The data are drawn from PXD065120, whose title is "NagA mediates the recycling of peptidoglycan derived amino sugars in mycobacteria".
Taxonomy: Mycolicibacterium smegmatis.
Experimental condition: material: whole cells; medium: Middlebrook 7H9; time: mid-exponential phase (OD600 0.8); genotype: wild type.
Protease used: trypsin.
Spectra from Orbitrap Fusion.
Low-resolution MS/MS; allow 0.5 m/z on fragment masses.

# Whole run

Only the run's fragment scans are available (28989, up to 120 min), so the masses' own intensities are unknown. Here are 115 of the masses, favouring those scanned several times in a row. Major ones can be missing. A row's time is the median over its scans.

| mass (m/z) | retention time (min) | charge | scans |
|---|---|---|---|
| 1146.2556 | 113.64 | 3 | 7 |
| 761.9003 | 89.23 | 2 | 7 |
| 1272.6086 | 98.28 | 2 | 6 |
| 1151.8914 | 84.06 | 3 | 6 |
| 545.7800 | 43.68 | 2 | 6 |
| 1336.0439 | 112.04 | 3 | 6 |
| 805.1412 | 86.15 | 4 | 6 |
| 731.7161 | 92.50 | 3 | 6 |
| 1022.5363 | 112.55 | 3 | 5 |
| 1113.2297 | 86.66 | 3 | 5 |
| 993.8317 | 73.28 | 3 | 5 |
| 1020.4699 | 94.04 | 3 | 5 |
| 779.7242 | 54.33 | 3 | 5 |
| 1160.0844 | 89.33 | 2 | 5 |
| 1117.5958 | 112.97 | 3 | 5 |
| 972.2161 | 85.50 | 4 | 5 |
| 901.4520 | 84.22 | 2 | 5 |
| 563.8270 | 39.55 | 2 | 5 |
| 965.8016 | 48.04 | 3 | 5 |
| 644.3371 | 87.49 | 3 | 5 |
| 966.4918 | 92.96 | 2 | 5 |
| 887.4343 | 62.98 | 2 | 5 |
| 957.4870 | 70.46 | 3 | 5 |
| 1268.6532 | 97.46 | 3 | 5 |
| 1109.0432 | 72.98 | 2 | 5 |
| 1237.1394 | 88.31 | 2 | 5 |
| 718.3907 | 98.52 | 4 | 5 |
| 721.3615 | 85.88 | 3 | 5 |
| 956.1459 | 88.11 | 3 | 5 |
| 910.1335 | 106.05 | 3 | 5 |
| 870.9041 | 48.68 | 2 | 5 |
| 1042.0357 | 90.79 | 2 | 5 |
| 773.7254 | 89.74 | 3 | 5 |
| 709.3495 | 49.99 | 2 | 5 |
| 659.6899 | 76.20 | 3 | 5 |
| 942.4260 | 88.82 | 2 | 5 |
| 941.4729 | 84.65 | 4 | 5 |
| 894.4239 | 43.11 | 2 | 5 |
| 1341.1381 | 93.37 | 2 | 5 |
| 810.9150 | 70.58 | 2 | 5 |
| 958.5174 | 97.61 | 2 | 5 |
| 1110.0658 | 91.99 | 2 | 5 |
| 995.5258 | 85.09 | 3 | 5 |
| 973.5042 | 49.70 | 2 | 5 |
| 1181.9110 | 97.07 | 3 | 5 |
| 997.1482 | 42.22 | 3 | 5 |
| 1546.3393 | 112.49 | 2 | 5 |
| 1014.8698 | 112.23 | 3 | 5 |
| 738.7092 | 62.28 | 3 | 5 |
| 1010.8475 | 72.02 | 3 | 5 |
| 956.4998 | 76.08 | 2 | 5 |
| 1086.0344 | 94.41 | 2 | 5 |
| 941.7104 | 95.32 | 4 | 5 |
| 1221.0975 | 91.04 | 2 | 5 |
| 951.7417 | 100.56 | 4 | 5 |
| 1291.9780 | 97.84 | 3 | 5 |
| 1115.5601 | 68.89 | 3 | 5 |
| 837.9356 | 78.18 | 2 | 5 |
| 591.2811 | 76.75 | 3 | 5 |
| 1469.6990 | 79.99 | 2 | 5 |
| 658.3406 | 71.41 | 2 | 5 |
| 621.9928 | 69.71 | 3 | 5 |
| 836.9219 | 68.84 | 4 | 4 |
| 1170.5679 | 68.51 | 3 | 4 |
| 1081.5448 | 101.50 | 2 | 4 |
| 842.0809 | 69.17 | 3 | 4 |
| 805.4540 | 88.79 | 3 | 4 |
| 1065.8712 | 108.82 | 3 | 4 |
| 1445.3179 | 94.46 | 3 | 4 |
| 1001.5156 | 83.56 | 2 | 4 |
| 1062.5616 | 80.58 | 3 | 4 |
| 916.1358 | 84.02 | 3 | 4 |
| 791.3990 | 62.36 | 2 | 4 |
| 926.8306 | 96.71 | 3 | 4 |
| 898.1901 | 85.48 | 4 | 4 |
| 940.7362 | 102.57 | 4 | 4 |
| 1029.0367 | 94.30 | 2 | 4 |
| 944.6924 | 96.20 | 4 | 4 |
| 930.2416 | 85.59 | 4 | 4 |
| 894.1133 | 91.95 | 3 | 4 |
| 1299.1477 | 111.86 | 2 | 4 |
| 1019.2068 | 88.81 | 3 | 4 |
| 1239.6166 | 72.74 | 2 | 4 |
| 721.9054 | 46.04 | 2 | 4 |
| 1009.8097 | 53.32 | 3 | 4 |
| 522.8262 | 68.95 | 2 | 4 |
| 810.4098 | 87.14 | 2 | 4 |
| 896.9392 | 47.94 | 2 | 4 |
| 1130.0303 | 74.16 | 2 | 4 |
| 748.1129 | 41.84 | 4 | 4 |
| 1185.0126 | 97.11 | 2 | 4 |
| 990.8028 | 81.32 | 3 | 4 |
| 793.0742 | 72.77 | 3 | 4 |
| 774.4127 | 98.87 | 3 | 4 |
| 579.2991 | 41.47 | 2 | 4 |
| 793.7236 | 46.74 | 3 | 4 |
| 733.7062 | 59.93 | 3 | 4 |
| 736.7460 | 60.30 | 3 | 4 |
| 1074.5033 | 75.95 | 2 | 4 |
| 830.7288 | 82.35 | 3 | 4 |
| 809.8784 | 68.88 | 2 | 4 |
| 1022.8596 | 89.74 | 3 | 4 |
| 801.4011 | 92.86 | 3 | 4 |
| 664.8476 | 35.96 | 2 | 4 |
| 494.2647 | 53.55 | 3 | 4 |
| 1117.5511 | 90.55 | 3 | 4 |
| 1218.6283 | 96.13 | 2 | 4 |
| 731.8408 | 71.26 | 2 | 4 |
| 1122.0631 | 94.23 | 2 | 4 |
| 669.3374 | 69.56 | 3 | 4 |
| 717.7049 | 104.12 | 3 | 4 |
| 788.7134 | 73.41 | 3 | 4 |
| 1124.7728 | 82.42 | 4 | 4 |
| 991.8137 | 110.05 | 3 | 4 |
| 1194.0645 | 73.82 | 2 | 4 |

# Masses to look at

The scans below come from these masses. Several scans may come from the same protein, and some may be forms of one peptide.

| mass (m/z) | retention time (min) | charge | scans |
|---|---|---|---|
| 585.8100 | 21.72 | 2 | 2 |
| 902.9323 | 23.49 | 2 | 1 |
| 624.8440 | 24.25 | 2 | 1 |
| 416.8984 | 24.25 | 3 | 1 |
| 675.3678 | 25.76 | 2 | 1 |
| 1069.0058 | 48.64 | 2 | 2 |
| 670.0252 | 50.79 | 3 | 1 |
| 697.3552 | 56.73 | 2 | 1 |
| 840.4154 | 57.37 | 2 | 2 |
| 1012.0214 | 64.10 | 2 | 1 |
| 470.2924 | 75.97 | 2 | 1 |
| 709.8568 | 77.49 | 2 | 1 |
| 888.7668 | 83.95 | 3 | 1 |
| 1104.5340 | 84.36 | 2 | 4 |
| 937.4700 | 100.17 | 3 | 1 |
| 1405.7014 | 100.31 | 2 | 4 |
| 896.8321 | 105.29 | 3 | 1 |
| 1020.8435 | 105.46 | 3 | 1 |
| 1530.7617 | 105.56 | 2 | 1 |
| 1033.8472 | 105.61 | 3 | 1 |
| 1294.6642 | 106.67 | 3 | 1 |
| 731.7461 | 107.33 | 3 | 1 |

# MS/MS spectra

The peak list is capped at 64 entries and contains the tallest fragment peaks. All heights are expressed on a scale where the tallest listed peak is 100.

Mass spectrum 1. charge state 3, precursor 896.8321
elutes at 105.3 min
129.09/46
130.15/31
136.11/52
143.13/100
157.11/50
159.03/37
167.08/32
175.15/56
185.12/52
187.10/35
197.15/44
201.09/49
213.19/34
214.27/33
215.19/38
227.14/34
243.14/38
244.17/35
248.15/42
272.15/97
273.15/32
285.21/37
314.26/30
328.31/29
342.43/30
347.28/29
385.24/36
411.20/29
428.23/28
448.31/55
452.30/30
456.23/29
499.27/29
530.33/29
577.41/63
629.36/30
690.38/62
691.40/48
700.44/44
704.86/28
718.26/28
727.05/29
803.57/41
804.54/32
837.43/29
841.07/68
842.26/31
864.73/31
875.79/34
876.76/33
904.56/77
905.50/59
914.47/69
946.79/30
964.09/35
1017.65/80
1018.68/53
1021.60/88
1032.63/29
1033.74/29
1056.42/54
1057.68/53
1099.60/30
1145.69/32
What each peak is:
  248.15 y2
  347.28 y3
  448.31 y4
  577.41 y5
  690.38 y6
  803.57 y7
  904.56 y8
  1017.65 y9
  143.13 b2
  272.15 b3
  385.24 b4
  456.23 b5
  1032.63 b11
  1145.69 b12
  129.09 y1-H2O
  1099.60 y10-NH3
  428.23 a5
  1018.68 y9 iso1
Shortlist:
1. AAELATAAHPVLADGPSVLTLLETVTK	very strong
Protein: DUF3071 domain-containing protein (MSMEI_5535, I7FL03)

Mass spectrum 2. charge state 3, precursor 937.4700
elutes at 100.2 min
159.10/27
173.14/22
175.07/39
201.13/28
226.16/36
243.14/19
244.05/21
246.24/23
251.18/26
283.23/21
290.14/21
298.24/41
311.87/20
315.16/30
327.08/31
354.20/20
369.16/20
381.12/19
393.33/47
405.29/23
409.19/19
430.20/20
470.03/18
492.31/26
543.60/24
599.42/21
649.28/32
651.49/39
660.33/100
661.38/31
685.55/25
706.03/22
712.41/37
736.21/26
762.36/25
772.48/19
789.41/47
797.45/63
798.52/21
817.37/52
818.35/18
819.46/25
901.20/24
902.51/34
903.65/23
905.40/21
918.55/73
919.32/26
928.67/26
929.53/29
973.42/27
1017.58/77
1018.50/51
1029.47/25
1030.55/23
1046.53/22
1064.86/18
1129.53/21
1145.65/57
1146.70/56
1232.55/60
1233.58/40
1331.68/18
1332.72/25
What each peak is:
  175.07 y1
  405.29 y3
  649.28 y5
  817.37 y7
  409.19 y7^2
  918.55 y8
  1046.53 y9
  1232.55 y10
  1331.68 y11
  1029.47 y9-NH3
  159.10 immonium W
  818.35 y7 iso1
  1233.58 y10 iso1
Shortlist:
1. ITLNDGNSIPQVGLGVWQTPAEDTER	strong
Protein: Aldo-keto reductase MSMEG_2408/MSMEI_2347 (MSMEG_2408, A0QV10)

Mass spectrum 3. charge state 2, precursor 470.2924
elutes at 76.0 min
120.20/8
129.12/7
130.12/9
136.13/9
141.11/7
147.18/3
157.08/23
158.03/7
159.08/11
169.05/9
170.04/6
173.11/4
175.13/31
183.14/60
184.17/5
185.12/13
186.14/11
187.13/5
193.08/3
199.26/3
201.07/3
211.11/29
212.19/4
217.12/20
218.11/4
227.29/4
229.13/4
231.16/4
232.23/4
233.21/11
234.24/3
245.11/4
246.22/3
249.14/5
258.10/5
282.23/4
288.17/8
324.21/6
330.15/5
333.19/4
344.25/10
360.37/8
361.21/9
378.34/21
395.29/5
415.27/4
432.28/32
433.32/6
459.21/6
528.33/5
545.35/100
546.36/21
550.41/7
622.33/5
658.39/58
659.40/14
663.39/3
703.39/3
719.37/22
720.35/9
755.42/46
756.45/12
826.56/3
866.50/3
What each peak is:
  175.13 y1
  361.21 y2
  432.28 y3
  545.35 y4
  658.39 y5
  755.42 y6
  378.34 y6^2
  826.56 y7
  185.12 b2
  282.23 b3
  395.29 b4
  344.25 y2-NH3
  415.27 y3-NH3
  528.33 y4-NH3
  157.08 y1-H2O or a2
  159.08 immonium W
  433.32 y3 iso1
  546.36 y4 iso1
  659.40 y5 iso1
  756.45 y6 iso1
Shortlist:
1. LAPLLAWR	very strong
Protein: Putative ESX-1 scaffolding and assembly protein SaeA (saeA, A0QNH4)

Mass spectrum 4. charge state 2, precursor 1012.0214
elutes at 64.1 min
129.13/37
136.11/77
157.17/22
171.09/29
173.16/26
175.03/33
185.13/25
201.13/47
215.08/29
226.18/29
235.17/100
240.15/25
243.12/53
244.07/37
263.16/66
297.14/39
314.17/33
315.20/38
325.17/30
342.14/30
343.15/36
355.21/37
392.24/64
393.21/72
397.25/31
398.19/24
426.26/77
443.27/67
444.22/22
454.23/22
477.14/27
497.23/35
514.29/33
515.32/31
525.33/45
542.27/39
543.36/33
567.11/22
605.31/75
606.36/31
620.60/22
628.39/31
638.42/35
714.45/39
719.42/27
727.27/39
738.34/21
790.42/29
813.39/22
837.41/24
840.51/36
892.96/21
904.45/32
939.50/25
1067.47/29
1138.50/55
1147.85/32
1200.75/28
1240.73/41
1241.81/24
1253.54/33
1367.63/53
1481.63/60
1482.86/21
What each peak is:
  175.03 y1
  514.29 y4
  628.39 y5
  727.27 y6
  840.51 y7
  939.50 y8
  1240.73 y11
  1481.63 y14
  201.13 b2
  443.27 b4
  542.27 b5
  157.17 y1-H2O
  1067.47 b11-NH3
  173.16 a2
  444.22 b4 iso1
  1241.81 y11 iso1
Shortlist:
1. AEQNVPGSPGFVLVNNPQR	very strong
Protein: Putative ESX-1 scaffolding and assembly protein SaeA (saeA, A0QNH4)

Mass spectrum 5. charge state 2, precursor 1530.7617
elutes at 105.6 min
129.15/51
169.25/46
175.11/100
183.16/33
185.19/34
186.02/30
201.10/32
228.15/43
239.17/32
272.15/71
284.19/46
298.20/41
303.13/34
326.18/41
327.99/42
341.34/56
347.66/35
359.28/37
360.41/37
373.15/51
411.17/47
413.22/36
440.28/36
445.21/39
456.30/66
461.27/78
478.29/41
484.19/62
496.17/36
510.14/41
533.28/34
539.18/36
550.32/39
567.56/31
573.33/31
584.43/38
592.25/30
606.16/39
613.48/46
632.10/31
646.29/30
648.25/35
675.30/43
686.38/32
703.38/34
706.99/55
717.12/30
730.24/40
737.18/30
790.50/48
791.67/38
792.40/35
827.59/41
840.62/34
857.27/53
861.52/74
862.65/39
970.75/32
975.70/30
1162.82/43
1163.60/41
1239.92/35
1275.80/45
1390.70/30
What each peak is:
  175.11 y1
  303.13 y2
  360.41 y3
  461.27 y4
  703.38 y6
  790.50 y7
  861.52 y8
  1162.82 y11
  1275.80 y12
  1390.70 y13
  185.19 b2
  272.15 b3
  533.28 b5
  648.25 b6
  862.65 y8 iso1
Shortlist:
1. IASNFDVFDFELSGQDITSIASLETGKR	very strong
Protein: Aldo-keto reductase MSMEG_2408/MSMEI_2347 (MSMEG_2408, A0QV10)

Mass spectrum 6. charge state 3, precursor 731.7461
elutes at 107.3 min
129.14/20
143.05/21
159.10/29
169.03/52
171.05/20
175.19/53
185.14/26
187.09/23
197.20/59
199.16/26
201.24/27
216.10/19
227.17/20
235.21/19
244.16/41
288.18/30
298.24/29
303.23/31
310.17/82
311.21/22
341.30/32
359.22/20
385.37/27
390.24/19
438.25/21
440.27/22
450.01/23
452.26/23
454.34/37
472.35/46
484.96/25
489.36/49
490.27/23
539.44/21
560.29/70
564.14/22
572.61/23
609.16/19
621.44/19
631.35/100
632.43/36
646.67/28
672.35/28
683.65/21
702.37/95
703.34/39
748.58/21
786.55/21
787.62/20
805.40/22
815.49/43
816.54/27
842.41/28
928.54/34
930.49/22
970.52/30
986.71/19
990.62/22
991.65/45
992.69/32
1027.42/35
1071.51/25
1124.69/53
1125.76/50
What each peak is:
  175.19 y1
  303.23 y3
  489.36 y5
  560.29 y6
  631.35 y7
  702.37 y8
  815.49 y9
  928.54 y10
  1027.42 y11
  1124.69 y12
  805.40 y18^2
  201.24 b2
  288.18 b3
  359.22 b4
  472.35 b5
  842.41 b9
  970.52 b11
  454.34 b5-H2O
  632.43 y7 iso1
  703.34 y8 iso1
  816.54 y9 iso1
Shortlist:
1. LSSALLAADAGVPVLLAAAADAGR	very strong
Protein: Glutamate 5-kinase (proB, A0R148)

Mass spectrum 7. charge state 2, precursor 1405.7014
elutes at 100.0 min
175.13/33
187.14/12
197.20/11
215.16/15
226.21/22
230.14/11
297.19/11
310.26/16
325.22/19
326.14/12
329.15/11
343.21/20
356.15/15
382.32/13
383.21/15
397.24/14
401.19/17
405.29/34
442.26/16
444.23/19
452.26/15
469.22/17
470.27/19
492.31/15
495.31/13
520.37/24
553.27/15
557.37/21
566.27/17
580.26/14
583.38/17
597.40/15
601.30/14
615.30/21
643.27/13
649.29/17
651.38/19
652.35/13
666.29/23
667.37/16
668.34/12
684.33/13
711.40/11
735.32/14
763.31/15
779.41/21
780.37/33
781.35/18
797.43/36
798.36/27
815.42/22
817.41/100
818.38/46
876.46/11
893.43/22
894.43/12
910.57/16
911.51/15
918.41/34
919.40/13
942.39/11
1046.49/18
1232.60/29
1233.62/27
The same neutral mass as scan 2, at another charge and at about the same time. The peaks in common include scan 2's y1, y3, y5, y7, y8, y9 and y10.
What each peak is:
  175.13 y1
  405.29 y3
  520.37 y4
  649.29 y5
  817.41 y7
  918.41 y8
  1046.49 y9
  1232.60 y10
  780.37 y14^2
  215.16 b2
  442.26 b4
  557.37 b5
  815.42 b8
  197.20 b2-H2O
  310.26 b3-H2O
  597.40 b6-NH3
  711.40 b7-NH3
  797.43 b8-H2O
  910.57 b9-H2O
  187.14 a2
  818.38 y7 iso1
  919.40 y8 iso1
  1233.62 y10 iso1
Shortlist:
1. ITLNDGNSIPQVGLGVWQTPAEDTER	very strong
Protein: Aldo-keto reductase MSMEG_2408/MSMEI_2347 (MSMEG_2408, A0QV10)

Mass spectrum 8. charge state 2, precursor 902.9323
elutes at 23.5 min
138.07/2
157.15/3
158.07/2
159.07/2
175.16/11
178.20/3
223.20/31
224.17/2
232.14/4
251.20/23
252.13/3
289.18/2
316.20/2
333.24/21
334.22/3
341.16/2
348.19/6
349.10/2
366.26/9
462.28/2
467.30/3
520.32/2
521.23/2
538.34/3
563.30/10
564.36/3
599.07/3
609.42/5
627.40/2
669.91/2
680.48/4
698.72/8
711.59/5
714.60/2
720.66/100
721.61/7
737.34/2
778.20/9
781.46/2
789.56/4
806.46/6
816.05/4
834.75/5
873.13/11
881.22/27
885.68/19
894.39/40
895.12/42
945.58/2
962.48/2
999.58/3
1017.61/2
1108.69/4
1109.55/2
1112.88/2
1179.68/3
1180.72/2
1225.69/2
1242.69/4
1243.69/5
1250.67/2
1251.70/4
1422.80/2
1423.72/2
What each peak is:
  175.16 y1
  232.14 y2
  333.24 y3
  462.28 y4
  563.30 y5
  806.46 y7
  599.07 y10^2
  669.91 y12^2
  720.66 y13^2
  778.20 y14^2
  251.20 b2
  366.26 b3
  467.30 b4
  538.34 b5
  609.42 b6
  680.48 b7
  999.58 b9
  1242.69 b11
  157.15 y1-H2O
  316.20 y3-NH3
  1179.68 y10-NH3
  1250.67 y11-NH3
  1422.80 y13-NH3
  348.19 b3-H2O
  520.32 b5-H2O
  1225.69 b11-NH3
  223.20 a2
  894.39 precursor-H2O^2
  564.36 y5 iso1
  1180.72 y10-NH3 iso1
  1423.72 y13-NH3 iso1
Shortlist:
1. HIDTAAAYRNETETGR	very strong
Protein: Aldo-keto reductase MSMEG_2408/MSMEI_2347 (MSMEG_2408, A0QV10)

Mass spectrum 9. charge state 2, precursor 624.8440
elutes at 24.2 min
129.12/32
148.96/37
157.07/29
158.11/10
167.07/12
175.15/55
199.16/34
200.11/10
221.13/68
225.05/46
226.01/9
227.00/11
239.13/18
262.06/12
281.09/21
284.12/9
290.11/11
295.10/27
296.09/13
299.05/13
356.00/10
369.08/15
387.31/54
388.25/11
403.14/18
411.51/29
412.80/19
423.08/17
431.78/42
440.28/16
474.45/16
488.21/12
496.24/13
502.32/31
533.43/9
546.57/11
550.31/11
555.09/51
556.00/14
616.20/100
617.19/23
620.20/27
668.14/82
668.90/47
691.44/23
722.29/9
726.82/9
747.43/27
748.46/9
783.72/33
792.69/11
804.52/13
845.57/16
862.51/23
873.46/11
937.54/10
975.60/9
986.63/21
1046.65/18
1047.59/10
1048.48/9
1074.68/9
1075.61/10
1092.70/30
What each peak is:
  175.15 y1
  387.31 y3
  502.32 y4
  1092.70 y10
  747.43 b7
  862.51 b8
  431.78 b8^2
  975.60 b9
  1074.68 b10
  157.07 y1-H2O
  1075.61 y10-NH3
  129.12 a1
  1046.65 a10
  616.20 precursor-H2O^2
  388.25 y3 iso1
  748.46 b7 iso1
Shortlist:
1. RPAVHADDLVR	very strong
Protein: Glutamate 5-kinase (proB, A0R148)

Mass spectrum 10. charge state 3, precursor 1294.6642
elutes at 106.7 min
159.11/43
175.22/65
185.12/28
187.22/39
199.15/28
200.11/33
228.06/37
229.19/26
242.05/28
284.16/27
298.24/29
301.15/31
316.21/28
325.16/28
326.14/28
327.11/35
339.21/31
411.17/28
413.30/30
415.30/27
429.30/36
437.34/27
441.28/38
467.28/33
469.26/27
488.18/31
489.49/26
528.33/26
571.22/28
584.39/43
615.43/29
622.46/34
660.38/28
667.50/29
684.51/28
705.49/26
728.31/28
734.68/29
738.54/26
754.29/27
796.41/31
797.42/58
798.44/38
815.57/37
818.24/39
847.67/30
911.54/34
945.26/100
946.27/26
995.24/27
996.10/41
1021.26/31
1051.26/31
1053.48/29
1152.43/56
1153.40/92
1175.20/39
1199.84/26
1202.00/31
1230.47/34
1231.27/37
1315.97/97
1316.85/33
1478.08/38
Compared with scan 7, the neutral mass is about 1071.58 Da heavier. Shared peaks include scan 7's b8 and y1. Shifted by that mass, divided by the ion's charge: scan 7's y14^2 to 1315.97 (y25^2 here).
What each peak is:
  175.22 y1
  945.26 y18^2
  1152.43 y21^2
  1202.00 y22^2
  1230.47 y23^2
  1315.97 y25^2
  1478.08 y28^2
  728.31 b7
  815.57 b8
  797.42 b8-H2O
  187.22 a2
  159.11 immonium W
  798.44 b8-H2O iso1
Shortlist:
1. ITLNDGNSIPQVGLGVWQTPAEDTERAVAAALQAGYR	strong
Protein: Aldo-keto reductase MSMEG_2408/MSMEI_2347 (MSMEG_2408, A0QV10)

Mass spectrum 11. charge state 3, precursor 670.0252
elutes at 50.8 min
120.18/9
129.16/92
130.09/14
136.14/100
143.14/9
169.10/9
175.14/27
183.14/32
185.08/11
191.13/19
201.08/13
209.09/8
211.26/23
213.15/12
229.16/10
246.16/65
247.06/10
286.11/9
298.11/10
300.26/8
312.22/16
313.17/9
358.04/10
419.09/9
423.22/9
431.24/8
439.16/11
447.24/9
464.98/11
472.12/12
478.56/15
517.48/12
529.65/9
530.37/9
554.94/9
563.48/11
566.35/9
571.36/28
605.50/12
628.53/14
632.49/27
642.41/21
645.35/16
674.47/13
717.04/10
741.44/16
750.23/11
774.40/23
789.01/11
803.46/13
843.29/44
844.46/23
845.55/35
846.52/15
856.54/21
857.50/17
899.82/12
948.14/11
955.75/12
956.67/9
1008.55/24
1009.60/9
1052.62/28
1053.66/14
What each peak is:
  175.14 y1
  246.16 y2
  571.36 y5
  642.41 y6
  741.44 y7
  856.54 y8
  1052.62 y10
  750.23 y14^2
  843.29 y16^2
  899.82 y17^2
  948.14 y18^2
  211.26 b2
  229.16 y2-NH3
  183.14 a2
Shortlist:
1. LPLSVHDGHPVDVAPLDAR	very strong
Protein: Putative ESX-1 scaffolding and assembly protein SaeA (saeA, A0QNH4)

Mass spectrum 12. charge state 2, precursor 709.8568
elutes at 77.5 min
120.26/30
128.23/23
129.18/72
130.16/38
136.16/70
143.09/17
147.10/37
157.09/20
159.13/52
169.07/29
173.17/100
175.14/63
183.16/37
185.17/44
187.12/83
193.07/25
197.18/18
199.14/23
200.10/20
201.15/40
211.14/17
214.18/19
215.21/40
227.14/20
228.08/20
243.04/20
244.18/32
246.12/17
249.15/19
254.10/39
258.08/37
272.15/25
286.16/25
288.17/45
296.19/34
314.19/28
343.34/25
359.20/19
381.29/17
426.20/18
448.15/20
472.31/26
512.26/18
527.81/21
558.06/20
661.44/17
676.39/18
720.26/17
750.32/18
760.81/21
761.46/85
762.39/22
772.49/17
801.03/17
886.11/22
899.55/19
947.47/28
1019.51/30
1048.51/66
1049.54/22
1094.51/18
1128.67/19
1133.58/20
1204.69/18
What each peak is:
  175.14 y1
  448.15 y3
  761.46 y6
  381.29 y6^2
  947.47 y7
  1048.51 y8
  1204.69 y10
  215.21 b2
  272.15 b3
  472.31 b5
  157.09 y1-H2O
  197.18 b2-H2O
  254.10 b3-H2O
  187.12 a2
  244.18 a3
  343.34 a4
  159.13 immonium W
  762.39 y6 iso1
  1049.54 y8 iso1
Shortlist:
1. LTGVTWPSEWSR	very strong
Protein: Putative ESX-1 scaffolding and assembly protein SaeA (saeA, A0QNH4)

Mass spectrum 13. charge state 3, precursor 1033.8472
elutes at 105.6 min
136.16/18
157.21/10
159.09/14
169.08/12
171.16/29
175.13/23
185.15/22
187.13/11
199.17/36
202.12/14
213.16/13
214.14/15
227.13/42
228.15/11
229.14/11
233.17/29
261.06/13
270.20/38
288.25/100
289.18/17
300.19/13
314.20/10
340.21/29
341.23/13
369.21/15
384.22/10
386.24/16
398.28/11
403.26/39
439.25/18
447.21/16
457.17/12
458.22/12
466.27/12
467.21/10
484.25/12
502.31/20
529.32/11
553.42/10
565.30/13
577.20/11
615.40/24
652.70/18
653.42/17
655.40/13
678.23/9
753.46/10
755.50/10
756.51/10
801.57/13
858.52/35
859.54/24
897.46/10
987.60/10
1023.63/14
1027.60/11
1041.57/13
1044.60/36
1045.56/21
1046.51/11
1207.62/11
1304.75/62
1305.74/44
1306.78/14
What each peak is:
  175.13 y1
  288.25 y2
  403.26 y3
  202.12 y3^2
  502.31 y4
  615.40 y5
  801.57 y6
  858.52 y7
  987.60 y8
  1044.60 y9
  1207.62 y10
  1304.75 y11
  199.17 b2
  270.20 b3
  369.21 b4
  655.40 b7
  897.46 b9
  1041.57 b11
  386.24 y3-NH3
  466.27 b5-NH3
  1023.63 b11-H2O
  171.16 a2
  136.16 immonium Y
  159.09 immonium W
  859.54 y7 iso1
  1045.56 y9 iso1
  1305.74 y11 iso1
Shortlist:
1. VVAVNGDLEGSPELVNSDPYGEGWLVDLR	very strong
Protein: Glycine cleavage system H protein (gcvH, A0QYG3)

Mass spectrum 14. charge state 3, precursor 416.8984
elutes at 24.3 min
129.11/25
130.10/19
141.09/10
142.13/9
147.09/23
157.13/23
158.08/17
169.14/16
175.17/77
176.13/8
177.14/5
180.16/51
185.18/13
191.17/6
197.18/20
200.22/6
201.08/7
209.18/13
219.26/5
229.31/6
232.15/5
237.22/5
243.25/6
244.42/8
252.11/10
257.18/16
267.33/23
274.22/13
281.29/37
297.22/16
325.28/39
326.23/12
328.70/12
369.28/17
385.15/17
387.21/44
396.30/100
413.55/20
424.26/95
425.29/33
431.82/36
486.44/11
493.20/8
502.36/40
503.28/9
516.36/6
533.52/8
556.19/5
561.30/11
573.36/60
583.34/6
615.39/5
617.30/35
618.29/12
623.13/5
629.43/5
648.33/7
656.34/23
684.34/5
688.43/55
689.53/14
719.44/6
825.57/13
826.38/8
Same neutral mass as scan 9, at another charge and at about the same time. Recurring here: that scan's b8^2, y1, y3 and y4.
What each peak is:
  175.17 y1
  274.22 y2
  387.21 y3
  502.36 y4
  617.30 y5
  688.43 y6
  825.57 y7
  413.55 y7^2
  325.28 b3
  424.26 b4
  561.30 b5
  281.29 b5^2
  431.82 b8^2
  157.13 y1-H2O
  257.18 y2-NH3
  369.28 y3-H2O
  237.22 b2-NH3
  615.39 b6-NH3
  129.11 a1
  297.22 a3
  425.29 b4 iso1
  503.28 y4 iso1
  618.29 y5 iso1
  689.53 y6 iso1
  826.38 y7 iso1
Shortlist:
1. RPAVHADDLVR	very strong
Protein: Glutamate 5-kinase (proB, A0R148)

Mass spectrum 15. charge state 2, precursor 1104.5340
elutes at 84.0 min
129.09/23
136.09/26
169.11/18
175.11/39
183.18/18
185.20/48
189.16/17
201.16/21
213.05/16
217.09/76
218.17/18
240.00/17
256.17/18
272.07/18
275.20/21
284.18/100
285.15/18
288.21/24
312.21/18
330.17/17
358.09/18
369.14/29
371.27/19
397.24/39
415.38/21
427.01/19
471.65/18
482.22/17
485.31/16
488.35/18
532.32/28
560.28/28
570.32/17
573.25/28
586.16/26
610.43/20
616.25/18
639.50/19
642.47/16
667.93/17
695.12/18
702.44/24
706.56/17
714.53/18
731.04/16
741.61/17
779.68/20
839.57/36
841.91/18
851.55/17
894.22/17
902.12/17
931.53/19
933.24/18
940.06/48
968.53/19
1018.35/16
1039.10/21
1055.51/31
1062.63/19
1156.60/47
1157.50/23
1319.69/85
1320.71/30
What each peak is:
  175.11 y1
  288.21 y2
  573.25 y4
  702.44 y5
  839.57 y6
  968.53 y7
  1055.51 y8
  1156.60 y9
  1319.69 y10
  940.06 y15^2
  217.09 b2
  330.17 b3
  312.21 b3-H2O
  189.16 a2
  136.09 immonium Y
  1157.50 y9 iso1
  1320.71 y10 iso1
Shortlist:
1. SEIPADLYYTSEHEWVLR	very strong
Protein: Glycine cleavage system H protein (gcvH, A0QYG3)

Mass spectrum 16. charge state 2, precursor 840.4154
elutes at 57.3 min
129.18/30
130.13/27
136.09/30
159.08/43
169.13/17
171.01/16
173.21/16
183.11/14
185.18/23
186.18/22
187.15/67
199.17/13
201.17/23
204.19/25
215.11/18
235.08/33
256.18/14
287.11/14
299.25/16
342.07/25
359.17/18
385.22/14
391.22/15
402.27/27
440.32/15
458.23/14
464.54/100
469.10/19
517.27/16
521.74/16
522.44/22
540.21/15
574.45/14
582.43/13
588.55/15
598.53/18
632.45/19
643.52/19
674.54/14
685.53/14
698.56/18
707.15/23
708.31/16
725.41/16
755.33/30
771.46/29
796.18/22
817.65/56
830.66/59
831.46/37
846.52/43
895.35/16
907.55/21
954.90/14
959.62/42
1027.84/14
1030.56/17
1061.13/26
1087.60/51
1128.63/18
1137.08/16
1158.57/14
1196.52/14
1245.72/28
What each peak is:
  402.27 y4
  517.27 y5
  632.45 y6
  846.52 y8
  959.62 y9
  1087.60 y11
  1158.57 y12
  1245.72 y13
  235.08 b2
  256.18 y2-H2O
  907.55 a10
  1030.56 y10 or b11-H2O
Shortlist:
1. YAAESAGALTLDDGAVR	very strong
Protein: Glutamate 5-kinase (proB, A0R148)

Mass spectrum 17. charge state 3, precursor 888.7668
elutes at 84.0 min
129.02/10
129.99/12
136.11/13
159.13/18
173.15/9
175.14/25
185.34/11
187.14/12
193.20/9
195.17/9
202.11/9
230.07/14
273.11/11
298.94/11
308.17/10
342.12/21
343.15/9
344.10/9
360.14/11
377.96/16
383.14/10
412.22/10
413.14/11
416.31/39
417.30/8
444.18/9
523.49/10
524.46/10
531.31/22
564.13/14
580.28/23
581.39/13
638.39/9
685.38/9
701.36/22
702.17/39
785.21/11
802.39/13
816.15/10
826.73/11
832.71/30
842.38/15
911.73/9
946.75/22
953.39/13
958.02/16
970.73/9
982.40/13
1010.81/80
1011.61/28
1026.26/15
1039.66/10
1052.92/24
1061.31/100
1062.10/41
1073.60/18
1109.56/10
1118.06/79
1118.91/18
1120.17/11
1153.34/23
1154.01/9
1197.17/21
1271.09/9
What each peak is:
  175.14 y1
  416.31 y4
  531.31 y5
  1073.60 y10
  701.36 y13^2
  832.71 y15^2
  946.75 y17^2
  1010.81 y19^2
  1061.31 y20^2
  1153.34 y22^2
  159.13 b2
  273.11 b3
  360.14 b4
  953.39 b19^2
  342.12 b4-H2O
  413.14 b5-H2O
  685.38 b8-NH3
  417.30 y4 iso1
Shortlist:
1. ASNSAITGAIDFDGRDINSLDDGALR	very strong
Protein: Oligopeptide/dipeptide ABC transporter, ATPase subunit (MSMEI_0624, I7F683)

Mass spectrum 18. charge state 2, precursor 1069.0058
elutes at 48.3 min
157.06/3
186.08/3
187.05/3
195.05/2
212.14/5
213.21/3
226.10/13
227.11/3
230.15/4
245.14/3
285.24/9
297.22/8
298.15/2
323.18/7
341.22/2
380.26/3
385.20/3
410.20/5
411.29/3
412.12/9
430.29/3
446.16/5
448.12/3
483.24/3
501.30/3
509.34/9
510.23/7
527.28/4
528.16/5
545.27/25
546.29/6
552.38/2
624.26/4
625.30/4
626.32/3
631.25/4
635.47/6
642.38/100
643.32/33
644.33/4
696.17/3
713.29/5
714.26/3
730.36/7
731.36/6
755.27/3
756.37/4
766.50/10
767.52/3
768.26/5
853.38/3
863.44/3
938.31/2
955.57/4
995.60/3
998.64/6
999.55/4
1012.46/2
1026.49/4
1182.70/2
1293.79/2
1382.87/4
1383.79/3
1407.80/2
What each peak is:
  448.12 y4
  545.27 y5
  642.38 y6
  998.64 y9
  1182.70 y11
  1407.80 y13
  157.06 b2
  285.24 b3
  501.30 b5
  730.36 b7
  955.57 b9
  1026.49 b10
  1382.87 b13
  245.14 y2-H2O
  430.29 y4-H2O
  527.28 y5-H2O
  624.26 y6-H2O
  853.38 y8-NH3
  1293.79 y12-NH3
  483.24 b5-H2O
  713.29 b7-NH3
  546.29 y5 iso1
  643.32 y6 iso1
  714.26 b7-NH3 iso1
  999.55 y9 iso1
  1383.79 b13 iso1
Shortlist:
1. VGQTDNDPQAIKDLPPQGED	very strong
Protein: Ferredoxin (MSMEG_5122, A0R2I1)

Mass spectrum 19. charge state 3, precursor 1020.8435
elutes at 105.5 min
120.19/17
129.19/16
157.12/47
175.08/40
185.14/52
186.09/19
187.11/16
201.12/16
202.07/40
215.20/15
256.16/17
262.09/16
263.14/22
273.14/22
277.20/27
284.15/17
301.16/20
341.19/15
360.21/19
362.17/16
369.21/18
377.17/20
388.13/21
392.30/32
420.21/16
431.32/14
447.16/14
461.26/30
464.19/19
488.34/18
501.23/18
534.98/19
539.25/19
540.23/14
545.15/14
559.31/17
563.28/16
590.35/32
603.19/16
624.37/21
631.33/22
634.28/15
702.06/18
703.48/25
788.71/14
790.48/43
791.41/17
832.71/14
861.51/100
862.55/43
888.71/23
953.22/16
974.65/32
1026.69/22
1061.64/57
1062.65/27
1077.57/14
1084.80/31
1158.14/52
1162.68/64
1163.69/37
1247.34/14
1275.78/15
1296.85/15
Same neutral mass as scan 5, in a different charge state and at about the same time. The peaks in common include that scan's y1, y3, y4, y6, y7, y8, y11 and y12.
What each peak is:
  175.08 y1
  360.21 y3
  461.26 y4
  590.35 y5
  703.48 y6
  790.48 y7
  861.51 y8
  431.32 y8^2
  974.65 y9
  1061.64 y10
  1162.68 y11
  1275.78 y12
  788.71 y15^2
  888.71 y17^2
  953.22 y18^2
  1026.69 y19^2
  185.14 b2
  369.21 b4-NH3
  631.33 b6-NH3
  157.12 a2 or y1-H2O
  120.19 immonium F
  791.41 y7 iso1
  862.55 y8 iso1
  1062.65 y10 iso1
  1163.69 y11 iso1
Shortlist:
1. IASNFDVFDFELSGQDITSIASLETGKR	very strong
Protein: Aldo-keto reductase MSMEG_2408/MSMEI_2347 (MSMEG_2408, A0QV10)

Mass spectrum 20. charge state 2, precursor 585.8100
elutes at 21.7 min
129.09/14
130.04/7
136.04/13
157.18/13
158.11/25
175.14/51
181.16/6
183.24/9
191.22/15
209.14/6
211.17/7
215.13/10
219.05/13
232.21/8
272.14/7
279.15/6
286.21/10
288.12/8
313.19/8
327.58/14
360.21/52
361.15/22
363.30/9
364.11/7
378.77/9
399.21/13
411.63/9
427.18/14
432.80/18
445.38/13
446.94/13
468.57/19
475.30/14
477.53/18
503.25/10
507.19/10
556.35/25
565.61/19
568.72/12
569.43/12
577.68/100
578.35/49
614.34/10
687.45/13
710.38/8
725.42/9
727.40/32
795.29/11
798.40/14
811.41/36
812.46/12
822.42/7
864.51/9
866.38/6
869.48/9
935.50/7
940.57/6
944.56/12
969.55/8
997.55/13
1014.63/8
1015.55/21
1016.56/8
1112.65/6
What each peak is:
  175.14 y1
  232.21 y2
  360.21 y3
  475.30 y4
  219.05 b2
  427.18 b4
  811.41 b7
  157.18 y1-H2O
  158.11 y1-NH3
  215.13 y2-NH3
  614.34 y5-NH3
  727.40 y6-NH3
  935.50 y8-NH3
  272.14 b3-H2O
  191.22 a2
  399.21 a4
  577.68 precursor-NH3^2
  812.46 b7 iso1
Shortlist:
1. AFAHLRDQGR	very strong
Protein: Aldo-keto reductase MSMEG_2408/MSMEI_2347 (MSMEG_2408, A0QV10)

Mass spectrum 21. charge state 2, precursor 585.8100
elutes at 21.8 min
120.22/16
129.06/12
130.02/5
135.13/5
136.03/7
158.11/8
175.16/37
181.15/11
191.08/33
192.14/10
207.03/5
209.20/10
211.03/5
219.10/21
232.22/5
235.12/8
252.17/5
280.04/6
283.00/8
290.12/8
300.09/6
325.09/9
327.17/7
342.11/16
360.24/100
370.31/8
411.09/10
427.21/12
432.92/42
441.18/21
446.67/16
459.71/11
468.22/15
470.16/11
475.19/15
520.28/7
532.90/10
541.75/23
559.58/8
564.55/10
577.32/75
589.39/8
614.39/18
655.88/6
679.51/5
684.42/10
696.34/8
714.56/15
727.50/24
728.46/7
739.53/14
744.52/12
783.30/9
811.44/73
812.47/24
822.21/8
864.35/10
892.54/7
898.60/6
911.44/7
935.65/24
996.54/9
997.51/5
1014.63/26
Same precursor as scan 20 and at about the same time. Recurring here: scan 20's b2, b4, b7, y1, y2, y3 and y4.
What each peak is:
  175.16 y1
  232.22 y2
  360.24 y3
  475.19 y4
  744.52 y6
  441.18 y7^2
  219.10 b2
  290.12 b3
  427.21 b4
  696.34 b6
  811.44 b7
  996.54 b9
  158.11 y1-NH3
  342.11 y3-H2O
  679.51 b6-NH3
  191.08 a2
  911.44 a8
  120.22 immonium F
  812.47 b7 iso1
  997.51 b9 iso1
Shortlist:
1. AFAHLRDQGR	very strong
Protein: Aldo-keto reductase MSMEG_2408/MSMEI_2347 (MSMEG_2408, A0QV10)

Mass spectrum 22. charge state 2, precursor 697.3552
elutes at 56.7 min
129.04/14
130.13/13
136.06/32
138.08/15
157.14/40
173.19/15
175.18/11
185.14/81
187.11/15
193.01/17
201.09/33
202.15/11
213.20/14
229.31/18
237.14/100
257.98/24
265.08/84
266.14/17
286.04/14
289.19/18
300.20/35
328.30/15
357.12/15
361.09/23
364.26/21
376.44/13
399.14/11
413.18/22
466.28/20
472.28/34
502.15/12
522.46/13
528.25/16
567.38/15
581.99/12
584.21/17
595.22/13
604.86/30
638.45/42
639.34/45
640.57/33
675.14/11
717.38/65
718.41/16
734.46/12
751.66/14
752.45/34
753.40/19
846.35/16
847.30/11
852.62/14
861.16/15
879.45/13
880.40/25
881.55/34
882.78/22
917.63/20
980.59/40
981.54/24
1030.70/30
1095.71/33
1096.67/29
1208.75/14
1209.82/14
What each peak is:
  361.09 y3
  717.38 y6
  846.35 y7
  917.63 y8
  1030.70 y9
  265.08 b2
  364.26 b3
  129.04 y1-H2O
  237.14 a2
  136.06 immonium Y
  718.41 y6 iso1
  847.30 y7 iso1
Shortlist:
1. TYVIAEPC(cam)VDVK	very strong
Protein: Ferredoxin (MSMEG_5122, A0R2I1)

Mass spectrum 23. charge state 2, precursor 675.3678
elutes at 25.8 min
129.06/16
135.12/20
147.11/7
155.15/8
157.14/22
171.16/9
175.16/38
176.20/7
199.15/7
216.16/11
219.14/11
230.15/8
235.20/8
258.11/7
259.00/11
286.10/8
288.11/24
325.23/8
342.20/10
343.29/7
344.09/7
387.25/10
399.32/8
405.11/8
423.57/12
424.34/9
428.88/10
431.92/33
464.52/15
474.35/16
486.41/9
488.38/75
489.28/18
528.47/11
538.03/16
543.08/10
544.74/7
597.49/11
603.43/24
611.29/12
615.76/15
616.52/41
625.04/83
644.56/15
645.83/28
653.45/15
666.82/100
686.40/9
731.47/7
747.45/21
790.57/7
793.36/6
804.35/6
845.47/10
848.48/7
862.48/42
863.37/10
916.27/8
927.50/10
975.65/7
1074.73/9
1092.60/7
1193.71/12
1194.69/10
Compared with scan 9, the neutral mass is about 101.05 Da heavier. Shared peaks include that scan's b7, b8, b8^2, b9 and b10. Moved by the same mass: scan 9's y3 to 488.38 (y4 here), y4 to 603.43 (y5 here), y10 to 1193.71 (y11 here).
What each peak is:
  488.38 y4
  603.43 y5
  1193.71 y11
  597.49 y11^2
  325.23 b3
  424.34 b4
  747.45 b7
  862.48 b8
  431.92 b8^2
  975.65 b9
  1074.73 b10
  538.03 b10^2
  258.11 y2-H2O
  845.47 b8-NH3
  129.06 a1
  666.82 precursor-H2O^2
  489.28 y4 iso1
  863.37 b8 iso1
  1194.69 y11 iso1
Shortlist:
1. RPAVHADDLVRT	very strong
Protein: Glutamate 5-kinase (proB, A0R148)

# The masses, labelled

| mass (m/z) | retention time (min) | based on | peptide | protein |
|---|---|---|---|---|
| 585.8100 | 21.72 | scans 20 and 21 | AFAHLRDQGR | MSMEG_2408 |
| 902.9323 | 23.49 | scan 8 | HIDTAAAYRNETETGR | MSMEG_2408 |
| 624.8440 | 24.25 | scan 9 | RPAVHADDLVR | proB |
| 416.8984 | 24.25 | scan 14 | RPAVHADDLVR | proB |
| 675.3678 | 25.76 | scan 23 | RPAVHADDLVRT | proB |
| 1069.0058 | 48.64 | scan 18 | VGQTDNDPQAIKDLPPQGED | Ferredoxin (A0R2I1) |
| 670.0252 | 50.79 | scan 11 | LPLSVHDGHPVDVAPLDAR | saeA |
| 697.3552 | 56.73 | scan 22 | TYVIAEPC(cam)VDVK | Ferredoxin (A0R2I1) |
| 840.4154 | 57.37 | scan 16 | YAAESAGALTLDDGAVR | proB |
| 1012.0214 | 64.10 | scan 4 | AEQNVPGSPGFVLVNNPQR | saeA |
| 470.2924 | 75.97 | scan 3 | LAPLLAWR | saeA |
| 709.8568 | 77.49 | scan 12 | LTGVTWPSEWSR | saeA |
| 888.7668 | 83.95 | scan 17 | ASNSAITGAIDFDGRDINSLDDGALR | Oligopeptide/dipeptide ABC transporter, ATPase subunit (I7F683) |
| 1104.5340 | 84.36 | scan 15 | SEIPADLYYTSEHEWVLR | gcvH |
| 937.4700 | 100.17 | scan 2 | ITLNDGNSIPQVGLGVWQTPAEDTER | MSMEG_2408 |
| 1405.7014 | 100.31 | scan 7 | ITLNDGNSIPQVGLGVWQTPAEDTER | MSMEG_2408 |
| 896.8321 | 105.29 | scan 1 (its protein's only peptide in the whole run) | AAELATAAHPVLADGPSVLTLLETVTK | DUF3071 domain-containing protein (I7FL03) (rests on one peptide) |
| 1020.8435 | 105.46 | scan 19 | IASNFDVFDFELSGQDITSIASLETGKR | MSMEG_2408 |
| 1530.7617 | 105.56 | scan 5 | IASNFDVFDFELSGQDITSIASLETGKR | MSMEG_2408 |
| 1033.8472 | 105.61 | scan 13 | VVAVNGDLEGSPELVNSDPYGEGWLVDLR | gcvH |
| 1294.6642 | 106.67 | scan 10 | ITLNDGNSIPQVGLGVWQTPAEDTERAVAAALQAGYR | MSMEG_2408 |
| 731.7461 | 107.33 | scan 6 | LSSALLAADAGVPVLLAAAADAGR | proB |

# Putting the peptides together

- Scans 2, 5, 7, 8, 10, 19, 20 and 21: 5 peptides of Aldo-keto reductase MSMEG_2408/MSMEI_2347 (MSMEG_2408, A0QV10). These scans cover residues 5-57, 122-131 and 236-263 of its 275 residues.
- Scans 3, 4, 11 and 12: 4 peptides of Putative ESX-1 scaffolding and assembly protein SaeA (saeA, A0QNH4). These scans cover residues 23-30, 427-438 and 587-624 of its 692 residues.
- Scans 6, 9, 14, 16 and 23: 4 peptides of Glutamate 5-kinase (proB, A0R148). These scans cover residues 227-250, 277-293 and 359-370 of its 370 residues.
- Scans 13 and 15: 2 peptides of Glycine cleavage system H protein (gcvH, A0QYG3). These scans cover residues 2-19 and 78-106 of its 131 residues.
- Scans 18 and 22: 2 peptides of Ferredoxin (MSMEG_5122, A0R2I1). These scans cover residues 2-13 and 88-107 of its 107 residues.